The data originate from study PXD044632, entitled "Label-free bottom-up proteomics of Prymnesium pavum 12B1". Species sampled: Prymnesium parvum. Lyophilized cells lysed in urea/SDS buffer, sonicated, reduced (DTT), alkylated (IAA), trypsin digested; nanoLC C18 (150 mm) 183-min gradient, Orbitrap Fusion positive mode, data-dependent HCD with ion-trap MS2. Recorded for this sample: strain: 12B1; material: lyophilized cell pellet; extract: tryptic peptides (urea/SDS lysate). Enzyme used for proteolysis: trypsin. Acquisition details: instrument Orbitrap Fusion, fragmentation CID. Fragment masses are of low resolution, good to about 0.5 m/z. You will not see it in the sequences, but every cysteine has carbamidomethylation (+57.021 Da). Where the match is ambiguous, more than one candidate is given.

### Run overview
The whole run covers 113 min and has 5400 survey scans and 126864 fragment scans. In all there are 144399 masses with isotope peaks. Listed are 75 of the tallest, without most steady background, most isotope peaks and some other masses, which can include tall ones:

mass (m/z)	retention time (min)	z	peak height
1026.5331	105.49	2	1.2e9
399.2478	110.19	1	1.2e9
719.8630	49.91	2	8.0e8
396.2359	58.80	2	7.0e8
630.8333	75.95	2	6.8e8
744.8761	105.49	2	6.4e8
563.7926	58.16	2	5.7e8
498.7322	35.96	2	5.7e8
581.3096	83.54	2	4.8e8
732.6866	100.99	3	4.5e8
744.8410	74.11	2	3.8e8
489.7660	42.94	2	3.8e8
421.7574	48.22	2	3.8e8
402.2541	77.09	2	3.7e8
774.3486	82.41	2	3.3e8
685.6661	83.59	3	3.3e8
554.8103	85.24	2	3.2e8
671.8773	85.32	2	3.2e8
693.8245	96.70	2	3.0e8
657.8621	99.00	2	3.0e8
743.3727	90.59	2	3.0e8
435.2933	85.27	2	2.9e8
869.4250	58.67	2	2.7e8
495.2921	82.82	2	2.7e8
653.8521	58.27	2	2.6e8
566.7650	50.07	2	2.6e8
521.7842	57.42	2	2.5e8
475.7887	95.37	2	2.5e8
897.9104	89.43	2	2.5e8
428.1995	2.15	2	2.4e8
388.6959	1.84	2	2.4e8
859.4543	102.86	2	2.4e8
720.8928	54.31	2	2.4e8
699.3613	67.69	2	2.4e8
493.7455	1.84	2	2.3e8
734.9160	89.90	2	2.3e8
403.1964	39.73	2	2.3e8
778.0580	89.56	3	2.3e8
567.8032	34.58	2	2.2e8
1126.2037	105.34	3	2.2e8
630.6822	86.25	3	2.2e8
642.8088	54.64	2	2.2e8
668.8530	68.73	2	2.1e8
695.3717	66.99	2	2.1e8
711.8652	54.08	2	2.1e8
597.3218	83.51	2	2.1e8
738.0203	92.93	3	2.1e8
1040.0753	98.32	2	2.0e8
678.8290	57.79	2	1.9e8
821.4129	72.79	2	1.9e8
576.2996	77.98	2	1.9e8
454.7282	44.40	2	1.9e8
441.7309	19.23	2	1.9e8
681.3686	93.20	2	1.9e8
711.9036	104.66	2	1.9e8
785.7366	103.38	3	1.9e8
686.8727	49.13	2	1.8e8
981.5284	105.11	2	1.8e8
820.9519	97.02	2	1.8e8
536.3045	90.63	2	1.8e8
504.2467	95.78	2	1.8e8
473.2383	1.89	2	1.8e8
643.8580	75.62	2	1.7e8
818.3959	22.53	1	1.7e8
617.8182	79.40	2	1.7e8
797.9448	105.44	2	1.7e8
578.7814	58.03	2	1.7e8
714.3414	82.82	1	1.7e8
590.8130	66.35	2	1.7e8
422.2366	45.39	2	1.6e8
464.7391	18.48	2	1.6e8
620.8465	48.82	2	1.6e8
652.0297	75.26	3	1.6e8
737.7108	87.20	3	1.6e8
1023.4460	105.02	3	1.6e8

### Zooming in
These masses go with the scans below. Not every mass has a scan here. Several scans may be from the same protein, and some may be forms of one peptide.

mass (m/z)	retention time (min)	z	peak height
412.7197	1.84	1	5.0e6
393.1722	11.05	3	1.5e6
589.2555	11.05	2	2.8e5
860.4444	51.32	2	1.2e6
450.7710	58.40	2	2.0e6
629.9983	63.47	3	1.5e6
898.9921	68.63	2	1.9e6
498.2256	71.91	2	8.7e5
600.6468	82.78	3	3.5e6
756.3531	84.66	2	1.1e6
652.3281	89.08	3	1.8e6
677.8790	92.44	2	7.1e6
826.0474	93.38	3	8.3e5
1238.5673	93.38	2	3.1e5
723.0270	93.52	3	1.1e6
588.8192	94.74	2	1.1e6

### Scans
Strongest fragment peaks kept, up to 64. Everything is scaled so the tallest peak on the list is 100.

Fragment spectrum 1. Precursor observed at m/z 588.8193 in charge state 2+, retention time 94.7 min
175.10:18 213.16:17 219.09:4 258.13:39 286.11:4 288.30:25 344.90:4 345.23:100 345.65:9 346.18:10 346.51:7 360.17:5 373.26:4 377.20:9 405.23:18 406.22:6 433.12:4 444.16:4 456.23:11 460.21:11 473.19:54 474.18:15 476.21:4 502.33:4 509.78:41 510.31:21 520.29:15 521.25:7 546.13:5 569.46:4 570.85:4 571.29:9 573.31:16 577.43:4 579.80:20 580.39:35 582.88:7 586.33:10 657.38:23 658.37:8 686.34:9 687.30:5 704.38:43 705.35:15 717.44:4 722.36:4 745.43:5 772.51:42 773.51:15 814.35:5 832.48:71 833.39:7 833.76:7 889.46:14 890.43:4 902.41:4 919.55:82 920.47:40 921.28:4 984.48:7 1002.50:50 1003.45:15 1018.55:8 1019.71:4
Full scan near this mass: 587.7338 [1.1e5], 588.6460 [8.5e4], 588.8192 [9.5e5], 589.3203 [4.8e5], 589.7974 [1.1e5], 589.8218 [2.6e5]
Marked peaks: 175.10 [y1], 288.30 [y2], 345.23 [y3], 473.19 [y4], 586.33 [y5], 657.38 [y6], 772.51 [y7], 919.55 [y8], 460.21 [y8²⁺], 1018.55 [y9], 509.78 [y9²⁺], 258.13 [b3], 405.23 [b4], 520.29 [b5], 704.38 [b7], 832.48 [b8], 889.46 [b9], 1002.50 [b10], 456.23 [y4-NH3], 902.41 [y8-NH3], 502.33 [b5-H2O], 573.31 [b6-H2O], 686.34 [b7-H2O], 814.35 [b8-H2O], 984.48 [b10-H2O], 377.20 [a4], 579.80 [precursor-H2O²⁺], 406.22 [b4 iso1], 474.18 [y4 iso1], 521.25 [b5 iso1], 658.37 [y6 iso1], 687.30 [b7-H2O iso1], 705.35 [b7 iso1], 773.51 [y7 iso1], 833.39 [b8 iso1], 890.43 [b9 iso1], 920.47 [y8 iso1], 1003.45 [b10 iso1], 1019.71 [y9 iso1]
Shortlist: {"SAVFDALQGLR": "99%"}

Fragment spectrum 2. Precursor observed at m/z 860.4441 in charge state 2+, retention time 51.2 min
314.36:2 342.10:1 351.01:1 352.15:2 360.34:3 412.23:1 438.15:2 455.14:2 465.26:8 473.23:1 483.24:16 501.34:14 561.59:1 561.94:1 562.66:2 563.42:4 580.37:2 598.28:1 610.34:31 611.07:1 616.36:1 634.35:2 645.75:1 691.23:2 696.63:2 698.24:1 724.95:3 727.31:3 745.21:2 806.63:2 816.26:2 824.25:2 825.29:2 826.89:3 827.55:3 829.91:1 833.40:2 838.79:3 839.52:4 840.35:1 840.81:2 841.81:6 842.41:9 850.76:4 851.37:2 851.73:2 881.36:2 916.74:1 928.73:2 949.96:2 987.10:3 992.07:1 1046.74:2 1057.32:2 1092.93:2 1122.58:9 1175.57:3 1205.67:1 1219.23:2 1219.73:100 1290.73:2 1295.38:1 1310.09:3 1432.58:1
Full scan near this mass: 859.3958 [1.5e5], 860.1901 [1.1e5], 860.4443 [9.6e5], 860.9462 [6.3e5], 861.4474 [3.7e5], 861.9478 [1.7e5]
Marked peaks: 360.34 [y4], 928.73 [y10], 1122.58 [y12], 1219.73 [y13], 610.34 [y13²⁺], 1290.73 [y14], 501.34 [b6], 483.24 [b6-H2O]
Shortlist: {"AGSITAPPPPASPSEAAAK": "90%"}

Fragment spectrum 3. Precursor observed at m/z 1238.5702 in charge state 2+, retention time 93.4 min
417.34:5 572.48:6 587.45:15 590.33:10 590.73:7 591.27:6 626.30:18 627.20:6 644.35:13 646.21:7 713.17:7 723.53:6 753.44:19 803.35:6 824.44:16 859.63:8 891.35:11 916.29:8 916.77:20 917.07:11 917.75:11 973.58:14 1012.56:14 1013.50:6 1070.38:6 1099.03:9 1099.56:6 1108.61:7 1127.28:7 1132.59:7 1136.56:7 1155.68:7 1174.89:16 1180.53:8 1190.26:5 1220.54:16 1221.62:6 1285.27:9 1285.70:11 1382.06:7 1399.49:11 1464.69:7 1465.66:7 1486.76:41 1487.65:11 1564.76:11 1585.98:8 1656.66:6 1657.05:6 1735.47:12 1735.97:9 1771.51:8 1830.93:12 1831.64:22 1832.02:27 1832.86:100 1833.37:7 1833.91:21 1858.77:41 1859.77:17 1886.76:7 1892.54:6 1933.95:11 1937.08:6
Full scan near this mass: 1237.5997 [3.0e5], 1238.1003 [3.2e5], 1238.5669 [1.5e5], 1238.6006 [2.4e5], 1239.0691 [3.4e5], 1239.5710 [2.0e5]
Marked peaks: 590.33 [y5], 753.44 [y6], 824.44 [y7], 1012.56 [y9], 1285.70 [y12], 1399.49 [y13], 1486.76 [y14], 1656.66 [y16], 1858.77 [y18], 1464.69 [b15], 1886.76 [b19], 572.48 [y5-H2O], 1099.03 [y22-H2O²⁺], 803.35 [b8-NH3], 859.63 [b9-H2O], 973.58 [b10-NH3], 1220.54 [a13], 1013.50 [y9 iso1], 1465.66 [b15 iso1], 1487.65 [y14 iso1], 1859.77 [y18 iso1]
Shortlist: {"FNSIGVSDGISNGTDGMAYSLQSR": "90%"}

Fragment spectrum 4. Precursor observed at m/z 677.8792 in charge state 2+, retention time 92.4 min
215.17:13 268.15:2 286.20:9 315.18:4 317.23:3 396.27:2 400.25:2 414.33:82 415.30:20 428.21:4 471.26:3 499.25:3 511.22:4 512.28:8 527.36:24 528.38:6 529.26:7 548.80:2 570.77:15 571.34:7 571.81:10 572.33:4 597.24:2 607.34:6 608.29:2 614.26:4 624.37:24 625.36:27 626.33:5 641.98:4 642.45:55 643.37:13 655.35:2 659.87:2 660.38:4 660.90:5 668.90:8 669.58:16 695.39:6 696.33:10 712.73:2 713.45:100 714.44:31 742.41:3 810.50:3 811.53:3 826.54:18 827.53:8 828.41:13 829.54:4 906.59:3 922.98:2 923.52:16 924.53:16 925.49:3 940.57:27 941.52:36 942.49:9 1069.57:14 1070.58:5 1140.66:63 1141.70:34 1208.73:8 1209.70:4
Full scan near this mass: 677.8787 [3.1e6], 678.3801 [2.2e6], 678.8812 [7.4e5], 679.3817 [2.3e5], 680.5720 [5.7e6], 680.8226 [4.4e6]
Marked peaks: 317.23 [y3], 414.33 [y4], 527.36 [y5], 642.45 [y6], 713.45 [y7], 826.54 [y8], 940.57 [y9], 1069.57 [y10], 1140.66 [y11], 570.77 [y11²⁺], 215.17 [b2], 286.20 [b3], 415.30 [b4], 529.26 [b5], 828.41 [b8], 941.52 [b9], 1208.73 [b12], 396.27 [y4-H2O], 268.15 [b3-H2O], 511.22 [b5-H2O], 512.28 [b5-NH3], 810.50 [b8-H2O], 924.53 [b9-NH3], 624.37 [b6-H2O or y6-H2O], 625.36 [b6-NH3 or y6-NH3], 696.33 [b7-NH3 or y7-NH3], 923.52 [b9-H2O or y9-NH3], 668.90 [precursor-H2O²⁺], 528.38 [y5 iso1], 643.37 [y6 iso1], 714.44 [y7 iso1], 827.53 [y8 iso1], 829.54 [b8 iso1], 925.49 [b9-NH3 iso1], 942.49 [b9 iso1], 1070.58 [y10 iso1], 1141.70 [y11 iso1], 1209.70 [b12 iso1]
Shortlist: {"TIAENIADLPGLK": "99%"}

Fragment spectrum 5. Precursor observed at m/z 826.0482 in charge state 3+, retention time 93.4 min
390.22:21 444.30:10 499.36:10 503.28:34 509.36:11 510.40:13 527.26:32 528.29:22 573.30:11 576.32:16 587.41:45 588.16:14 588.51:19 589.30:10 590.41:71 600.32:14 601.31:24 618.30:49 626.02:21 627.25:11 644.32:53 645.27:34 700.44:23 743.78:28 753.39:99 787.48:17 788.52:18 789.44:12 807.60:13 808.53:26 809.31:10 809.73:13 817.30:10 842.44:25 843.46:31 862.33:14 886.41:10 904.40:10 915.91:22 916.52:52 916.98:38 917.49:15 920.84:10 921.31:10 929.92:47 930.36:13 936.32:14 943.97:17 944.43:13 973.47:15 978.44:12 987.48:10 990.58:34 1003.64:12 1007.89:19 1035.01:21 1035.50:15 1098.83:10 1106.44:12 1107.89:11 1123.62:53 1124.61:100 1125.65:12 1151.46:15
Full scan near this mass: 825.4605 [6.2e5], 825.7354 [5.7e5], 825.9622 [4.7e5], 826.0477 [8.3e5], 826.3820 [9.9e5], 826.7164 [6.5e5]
Marked peaks: 390.22 [y3], 503.28 [y4], 590.41 [y5], 753.39 [y6], 700.44 [y13²⁺], 743.78 [y14²⁺], 886.41 [y17²⁺], 929.92 [y18²⁺], 1007.89 [y20²⁺], 618.30 [b6], 990.58 [b10], 862.33 [b18²⁺], 943.97 [b19²⁺], 987.48 [b20²⁺], 1151.46 [b23²⁺], 573.30 [y5-NH3], 600.32 [b6-H2O], 601.31 [b6-NH3], 973.47 [b10-NH3], 587.41 [b12-H2O²⁺], 978.44 [b20-H2O²⁺], 1035.01 [b21-H2O²⁺], 1107.89 [y22²⁺ or b22²⁺]
Shortlist: {"FNSIGVSDGISNGTDGMAYSLQSR": "90%"}

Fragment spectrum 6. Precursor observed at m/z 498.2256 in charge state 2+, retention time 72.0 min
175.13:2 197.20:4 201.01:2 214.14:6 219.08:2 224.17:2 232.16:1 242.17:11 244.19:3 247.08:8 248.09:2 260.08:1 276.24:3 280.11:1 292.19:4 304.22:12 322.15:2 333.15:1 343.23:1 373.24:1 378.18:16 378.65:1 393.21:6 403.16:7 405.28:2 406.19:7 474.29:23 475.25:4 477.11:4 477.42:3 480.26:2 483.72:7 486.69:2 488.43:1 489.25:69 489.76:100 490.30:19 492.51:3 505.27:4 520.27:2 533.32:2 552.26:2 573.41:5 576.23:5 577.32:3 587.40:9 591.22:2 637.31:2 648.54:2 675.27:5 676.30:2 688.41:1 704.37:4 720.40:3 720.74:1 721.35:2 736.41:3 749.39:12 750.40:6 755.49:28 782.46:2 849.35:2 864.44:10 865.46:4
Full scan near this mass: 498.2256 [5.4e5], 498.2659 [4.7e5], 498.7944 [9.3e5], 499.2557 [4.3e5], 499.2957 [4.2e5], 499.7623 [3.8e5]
Marked peaks: 749.39 [y6], 864.44 [y7], 247.08 [b2], 736.41 [b6], 849.35 [b7], 242.17 [y2-H2O], 219.08 [a2], 489.25 [precursor-H2O²⁺], 750.40 [y6 iso1], 865.46 [y7 iso1]
Shortlist: {"MDTDSWLK": "85%"}

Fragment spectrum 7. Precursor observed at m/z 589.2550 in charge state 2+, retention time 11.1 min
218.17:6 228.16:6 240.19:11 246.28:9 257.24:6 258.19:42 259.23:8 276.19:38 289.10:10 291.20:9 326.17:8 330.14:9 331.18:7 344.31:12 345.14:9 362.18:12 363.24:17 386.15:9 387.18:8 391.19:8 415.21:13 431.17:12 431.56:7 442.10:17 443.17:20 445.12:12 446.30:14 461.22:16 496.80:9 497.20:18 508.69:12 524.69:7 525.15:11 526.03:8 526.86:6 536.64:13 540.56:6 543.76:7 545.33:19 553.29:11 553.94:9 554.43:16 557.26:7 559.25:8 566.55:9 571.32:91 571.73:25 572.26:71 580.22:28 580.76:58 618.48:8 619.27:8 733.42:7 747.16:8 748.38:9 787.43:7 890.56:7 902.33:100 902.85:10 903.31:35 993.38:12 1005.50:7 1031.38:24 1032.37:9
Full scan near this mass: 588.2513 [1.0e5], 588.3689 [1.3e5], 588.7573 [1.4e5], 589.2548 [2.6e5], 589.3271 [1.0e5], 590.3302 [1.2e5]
Marked peaks: 276.19 [y2], 391.19 [y3], 733.42 [y6], 553.94 [y9²⁺], 289.10 [b3], 445.12 [b4], 787.43 [b7], 902.33 [b8], 1031.38 [b9], 258.19 [y2-H2O], 525.15 [b5-NH3 or y8²⁺], 580.22 [precursor-H2O²⁺], 1032.37 [b9 iso1]
Shortlist: {"AGCRPNMDEK": "99%"}

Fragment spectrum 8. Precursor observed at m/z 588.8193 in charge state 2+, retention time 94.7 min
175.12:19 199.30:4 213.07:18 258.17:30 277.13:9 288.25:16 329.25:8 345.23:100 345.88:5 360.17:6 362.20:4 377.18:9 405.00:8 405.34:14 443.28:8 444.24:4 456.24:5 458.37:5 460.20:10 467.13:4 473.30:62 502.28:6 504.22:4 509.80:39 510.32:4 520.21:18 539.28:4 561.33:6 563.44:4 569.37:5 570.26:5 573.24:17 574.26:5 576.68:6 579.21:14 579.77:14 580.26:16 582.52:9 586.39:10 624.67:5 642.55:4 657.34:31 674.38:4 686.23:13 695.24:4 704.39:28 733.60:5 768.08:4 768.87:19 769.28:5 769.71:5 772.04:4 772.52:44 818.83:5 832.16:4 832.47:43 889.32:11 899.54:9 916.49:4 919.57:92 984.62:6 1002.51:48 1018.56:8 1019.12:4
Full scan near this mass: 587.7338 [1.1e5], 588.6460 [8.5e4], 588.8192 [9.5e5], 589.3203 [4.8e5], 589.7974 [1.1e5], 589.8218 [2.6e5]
The same precursor as scan 1 and at about the same time. Recurring here: scan 1's y4, y5, y6, y7, y8, y8²⁺, y9 and y9²⁺.
Marked peaks: 175.12 [y1], 288.25 [y2], 345.23 [y3], 473.30 [y4], 586.39 [y5], 657.34 [y6], 329.25 [y6²⁺], 772.52 [y7], 919.57 [y8], 460.20 [y8²⁺], 1018.56 [y9], 509.80 [y9²⁺], 258.17 [b3], 405.34 [b4], 520.21 [b5], 704.39 [b7], 832.47 [b8], 889.32 [b9], 1002.51 [b10], 456.24 [y4-NH3], 569.37 [y5-NH3], 502.28 [b5-H2O], 573.24 [b6-H2O], 984.62 [b10-H2O], 377.18 [a4], 579.77 [precursor-H2O²⁺], 574.26 [b6-H2O iso1]
Shortlist: {"SAVFDALQGLR": "99%"}

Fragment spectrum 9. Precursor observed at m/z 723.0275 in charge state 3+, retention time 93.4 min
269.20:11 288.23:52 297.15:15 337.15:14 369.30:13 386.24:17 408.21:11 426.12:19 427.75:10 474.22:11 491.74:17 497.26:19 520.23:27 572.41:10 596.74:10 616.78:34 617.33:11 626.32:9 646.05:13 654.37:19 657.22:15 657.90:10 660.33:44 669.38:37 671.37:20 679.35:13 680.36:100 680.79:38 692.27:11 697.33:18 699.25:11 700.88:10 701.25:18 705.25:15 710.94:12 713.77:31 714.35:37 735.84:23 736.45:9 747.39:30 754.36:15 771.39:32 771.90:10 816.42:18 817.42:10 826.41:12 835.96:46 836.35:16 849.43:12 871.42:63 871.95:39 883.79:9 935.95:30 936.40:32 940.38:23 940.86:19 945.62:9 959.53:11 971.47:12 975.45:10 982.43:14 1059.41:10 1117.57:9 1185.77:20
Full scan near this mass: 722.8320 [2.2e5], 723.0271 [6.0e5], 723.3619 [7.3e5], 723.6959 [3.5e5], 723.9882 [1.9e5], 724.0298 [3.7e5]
Marked peaks: 288.23 [y2], 474.22 [y4], 660.33 [y5], 747.39 [y6], 975.45 [y8], 1185.77 [y10], 671.37 [y11²⁺], 735.84 [y12²⁺], 771.39 [y13²⁺], 835.96 [y14²⁺], 871.42 [y15²⁺], 936.40 [y16²⁺], 971.47 [y17²⁺], 680.79 [y18³⁺], 297.15 [b4], 497.26 [b6], 626.32 [b7], 697.33 [b8], 826.41 [b9], 982.43 [b10], 491.74 [b10²⁺], 596.74 [b12²⁺], 654.37 [b13²⁺], 710.94 [b14²⁺], 754.36 [b15²⁺], 940.38 [b18²⁺], 386.24 [y3-NH3], 408.21 [b5-H2O], 679.35 [b8-H2O], 269.20 [a4], 669.38 [a8]
Shortlist: {"AGPAEAEAERPIDISWADIR": "99%"}

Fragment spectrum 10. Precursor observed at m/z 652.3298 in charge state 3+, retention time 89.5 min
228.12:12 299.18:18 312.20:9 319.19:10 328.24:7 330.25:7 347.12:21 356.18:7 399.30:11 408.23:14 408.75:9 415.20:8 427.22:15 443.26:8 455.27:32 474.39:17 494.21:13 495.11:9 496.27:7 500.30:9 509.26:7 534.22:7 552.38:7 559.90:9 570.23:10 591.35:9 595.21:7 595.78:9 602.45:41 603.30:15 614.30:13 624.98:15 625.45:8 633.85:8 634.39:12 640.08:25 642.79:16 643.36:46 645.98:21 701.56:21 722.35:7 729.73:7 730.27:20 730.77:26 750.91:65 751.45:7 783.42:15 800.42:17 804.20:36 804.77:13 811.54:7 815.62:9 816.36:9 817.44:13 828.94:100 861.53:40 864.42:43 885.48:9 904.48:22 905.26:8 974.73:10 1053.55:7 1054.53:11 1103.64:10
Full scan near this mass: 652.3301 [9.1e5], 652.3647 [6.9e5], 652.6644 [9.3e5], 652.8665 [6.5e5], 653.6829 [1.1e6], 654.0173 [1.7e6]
Marked peaks: 783.42 [y7], 722.35 [y13²⁺], 750.91 [y14²⁺], 800.42 [y15²⁺], 828.94 [y16²⁺], 864.42 [y17²⁺], 228.12 [b3], 299.18 [b4], 356.18 [b5], 455.27 [b6], 861.53 [b18²⁺], 494.21 [b7-H2O], 595.21 [b8-H2O], 328.24 [a5]
Shortlist: {"GGIAGVGTFEAVLPDEAHSK": "90%"}

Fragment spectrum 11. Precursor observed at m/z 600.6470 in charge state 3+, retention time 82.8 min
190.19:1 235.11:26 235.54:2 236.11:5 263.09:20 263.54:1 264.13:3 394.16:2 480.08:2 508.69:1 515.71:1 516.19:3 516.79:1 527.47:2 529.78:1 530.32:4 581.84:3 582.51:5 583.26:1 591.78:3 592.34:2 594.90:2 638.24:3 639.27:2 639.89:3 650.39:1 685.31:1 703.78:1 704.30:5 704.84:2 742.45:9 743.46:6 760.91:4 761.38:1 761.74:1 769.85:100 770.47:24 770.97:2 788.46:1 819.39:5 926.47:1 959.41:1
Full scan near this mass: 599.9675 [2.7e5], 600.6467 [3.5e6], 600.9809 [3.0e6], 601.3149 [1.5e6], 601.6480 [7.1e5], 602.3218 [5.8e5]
Marked peaks: 742.45 [y8], 581.84 [y12²⁺], 704.30 [y14²⁺], 769.85 [y15²⁺], 263.09 [b2], 638.24 [b5], 770.47 [b15²⁺], 235.11 [a2]
Shortlist: {"YVMEDLHAVGGTPAVLK": "99%"}

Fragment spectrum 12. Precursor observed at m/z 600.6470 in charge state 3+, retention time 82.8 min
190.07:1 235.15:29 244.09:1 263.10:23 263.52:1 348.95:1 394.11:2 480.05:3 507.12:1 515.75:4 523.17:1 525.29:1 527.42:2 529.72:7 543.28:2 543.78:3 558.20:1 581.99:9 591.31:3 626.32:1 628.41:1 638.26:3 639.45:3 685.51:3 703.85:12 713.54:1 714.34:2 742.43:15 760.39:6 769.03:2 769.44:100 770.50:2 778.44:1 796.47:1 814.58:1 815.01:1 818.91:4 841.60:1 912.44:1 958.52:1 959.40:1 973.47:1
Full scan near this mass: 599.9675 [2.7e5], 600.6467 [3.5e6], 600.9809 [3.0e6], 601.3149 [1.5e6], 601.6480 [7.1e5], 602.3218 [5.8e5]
Same precursor as scan 11 and at about the same time. The peaks in common include that scan's b2, b5, y8, y12²⁺, y14²⁺ and y15²⁺.
Marked peaks: 527.42 [y5], 685.51 [y7], 742.43 [y8], 581.99 [y12²⁺], 703.85 [y14²⁺], 769.44 [y15²⁺], 263.10 [b2], 638.26 [b5], 959.40 [b8], 529.72 [b9²⁺], 760.39 [y15-H2O²⁺], 235.15 [a2]
Shortlist: {"YVMEDLHAVGGTPAVLK": "99%"}

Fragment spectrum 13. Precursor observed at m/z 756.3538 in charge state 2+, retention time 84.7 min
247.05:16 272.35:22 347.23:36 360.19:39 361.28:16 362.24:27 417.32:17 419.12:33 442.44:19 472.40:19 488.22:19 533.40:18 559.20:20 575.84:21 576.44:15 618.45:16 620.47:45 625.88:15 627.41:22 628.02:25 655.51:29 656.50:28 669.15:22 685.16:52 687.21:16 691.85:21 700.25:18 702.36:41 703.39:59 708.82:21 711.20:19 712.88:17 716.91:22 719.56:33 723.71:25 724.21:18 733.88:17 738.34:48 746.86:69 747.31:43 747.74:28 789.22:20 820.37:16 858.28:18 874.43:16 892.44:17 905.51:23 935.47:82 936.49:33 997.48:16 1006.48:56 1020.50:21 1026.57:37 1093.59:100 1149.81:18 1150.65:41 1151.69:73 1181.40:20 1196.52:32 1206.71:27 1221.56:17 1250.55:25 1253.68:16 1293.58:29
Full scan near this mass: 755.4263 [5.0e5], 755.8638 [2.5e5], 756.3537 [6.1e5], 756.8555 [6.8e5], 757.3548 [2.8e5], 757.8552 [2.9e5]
Marked peaks: 533.40 [y5], 620.47 [y6], 820.37 [y8], 935.47 [y9], 1006.48 [y10], 1093.59 [y11], 1206.71 [y12], 712.88 [y14²⁺], 419.12 [b4], 892.44 [b9], 1181.40 [b12], 488.22 [b5-H2O], 559.20 [b6-H2O], 874.43 [b9-H2O], 746.86 [precursor-H2O²⁺], 936.49 [y9 iso1]
Shortlist: {"SSMLSADEASAMLAK": "99%"}

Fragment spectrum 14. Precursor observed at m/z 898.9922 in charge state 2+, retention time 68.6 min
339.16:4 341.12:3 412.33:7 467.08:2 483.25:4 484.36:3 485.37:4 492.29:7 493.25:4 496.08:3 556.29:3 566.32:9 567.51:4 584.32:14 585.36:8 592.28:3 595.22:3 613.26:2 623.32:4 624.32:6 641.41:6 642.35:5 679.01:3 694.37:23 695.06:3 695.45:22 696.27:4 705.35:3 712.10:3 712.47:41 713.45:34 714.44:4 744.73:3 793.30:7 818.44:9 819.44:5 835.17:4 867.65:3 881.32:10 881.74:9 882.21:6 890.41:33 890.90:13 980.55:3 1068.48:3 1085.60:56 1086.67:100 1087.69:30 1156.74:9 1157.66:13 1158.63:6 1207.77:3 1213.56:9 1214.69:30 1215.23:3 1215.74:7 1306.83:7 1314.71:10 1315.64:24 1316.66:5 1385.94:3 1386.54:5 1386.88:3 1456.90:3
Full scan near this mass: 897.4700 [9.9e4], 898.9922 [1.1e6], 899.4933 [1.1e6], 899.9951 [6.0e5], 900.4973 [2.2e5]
Marked peaks: 492.29 [y5], 818.44 [y8], 1085.60 [y11], 1156.74 [y12], 1213.56 [y13], 1314.71 [y14], 1456.90 [y16], 341.12 [b3], 412.33 [b4], 483.25 [b5], 584.32 [b6], 641.41 [b7], 712.47 [b8], 1068.48 [y11-NH3], 566.32 [b6-H2O], 623.32 [b7-H2O], 624.32 [b7-NH3], 694.37 [b8-H2O], 556.29 [a6], 890.41 [precursor-H2O²⁺], 890.90 [precursor-NH3²⁺], 567.51 [b6-H2O iso1], 819.44 [y8 iso1]
Shortlist: {"LVQAATGAPAVNIVSNSGK": "99%"}

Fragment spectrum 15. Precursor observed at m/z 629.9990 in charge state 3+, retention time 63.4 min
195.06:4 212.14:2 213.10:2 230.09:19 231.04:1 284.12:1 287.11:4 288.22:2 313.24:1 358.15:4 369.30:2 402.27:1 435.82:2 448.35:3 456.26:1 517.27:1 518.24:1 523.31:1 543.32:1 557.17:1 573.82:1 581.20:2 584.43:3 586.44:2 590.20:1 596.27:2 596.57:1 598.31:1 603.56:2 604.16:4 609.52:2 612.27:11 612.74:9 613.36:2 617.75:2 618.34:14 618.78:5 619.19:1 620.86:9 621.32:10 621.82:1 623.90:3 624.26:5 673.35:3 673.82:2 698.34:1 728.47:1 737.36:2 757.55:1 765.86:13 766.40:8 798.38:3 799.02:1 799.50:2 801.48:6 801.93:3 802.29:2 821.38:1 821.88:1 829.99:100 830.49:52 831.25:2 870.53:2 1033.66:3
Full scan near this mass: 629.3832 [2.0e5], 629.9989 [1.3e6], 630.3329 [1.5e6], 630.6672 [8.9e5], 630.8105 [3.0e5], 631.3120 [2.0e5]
Marked peaks: 448.35 [y4], 870.53 [y8], 1033.66 [y9], 673.35 [y12²⁺], 737.36 [y13²⁺], 765.86 [y14²⁺], 801.48 [y15²⁺], 829.99 [y16²⁺], 230.09 [b2], 287.11 [b3], 358.15 [b4], 212.14 [b2-H2O], 213.10 [b2-NH3]
Shortlist: {"TQGAGQAQLYATHISTIK": "99%"}

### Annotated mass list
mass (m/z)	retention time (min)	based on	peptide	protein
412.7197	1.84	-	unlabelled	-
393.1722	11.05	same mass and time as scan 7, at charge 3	AGCRPNMDEK	dihydroxy-acid dehydratase (A0AB34J8S5)
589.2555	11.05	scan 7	AGCRPNMDEK	dihydroxy-acid dehydratase (A0AB34J8S5)
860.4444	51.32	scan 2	AGSITAPPPPASPSEAAAK	tRNA-binding domain-containing protein (A0AB34IMX3)
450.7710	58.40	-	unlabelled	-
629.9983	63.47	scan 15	TQGAGQAQLYATHISTIK	dihydroxy-acid dehydratase (A0AB34J8S5)
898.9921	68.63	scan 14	LVQAATGAPAVNIVSNSGK	tRNA-binding domain-containing protein (A0AB34IMX3)
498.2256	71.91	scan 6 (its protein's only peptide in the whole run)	MDTDSWLK	Large ribosomal subunit protein uL23m (A0AB34JZ93) (rests on one peptide)
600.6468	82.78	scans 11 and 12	YVMEDLHAVGGTPAVLK	dihydroxy-acid dehydratase (A0AB34J8S5)
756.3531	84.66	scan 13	SSMLSADEASAMLAK	tRNA-binding domain-containing protein (A0AB34IMX3)
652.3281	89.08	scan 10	GGIAGVGTFEAVLPDEAHSK	dihydroxy-acid dehydratase (A0AB34J8S5)
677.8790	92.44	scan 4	TIAENIADLPGLK	dihydroxy-acid dehydratase (A0AB34J8S5)
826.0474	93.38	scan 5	FNSIGVSDGISNGTDGMAYSLQSR	dihydroxy-acid dehydratase (A0AB34J8S5)
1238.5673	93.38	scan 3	FNSIGVSDGISNGTDGMAYSLQSR	dihydroxy-acid dehydratase (A0AB34J8S5)
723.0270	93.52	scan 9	AGPAEAEAERPIDISWADIR	tRNA-binding domain-containing protein (A0AB34IMX3)
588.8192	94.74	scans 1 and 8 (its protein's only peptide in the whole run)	SAVFDALQGLR	NADP-dependent oxidoreductase domain-containing protein (A0AB34IVF3) (rests on one peptide)

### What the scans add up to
- Scans 2, 9, 13 and 14: 4 peptides of tRNA-binding domain-containing protein (AB1Y20_011333, A0AB34IMX3). These scans cover residues 74-92, 122-136, 160-178 and 260-279 of its 433 residues.
- Scans 3, 4, 5, 7, 10, 11, 12 and 15: 6 peptides of dihydroxy-acid dehydratase (AB1Y20_002316, A0AB34J8S5). These scans cover residues 34-53, 67-84, 129-152, 205-214, 380-396 and 415-427 of its 625 residues.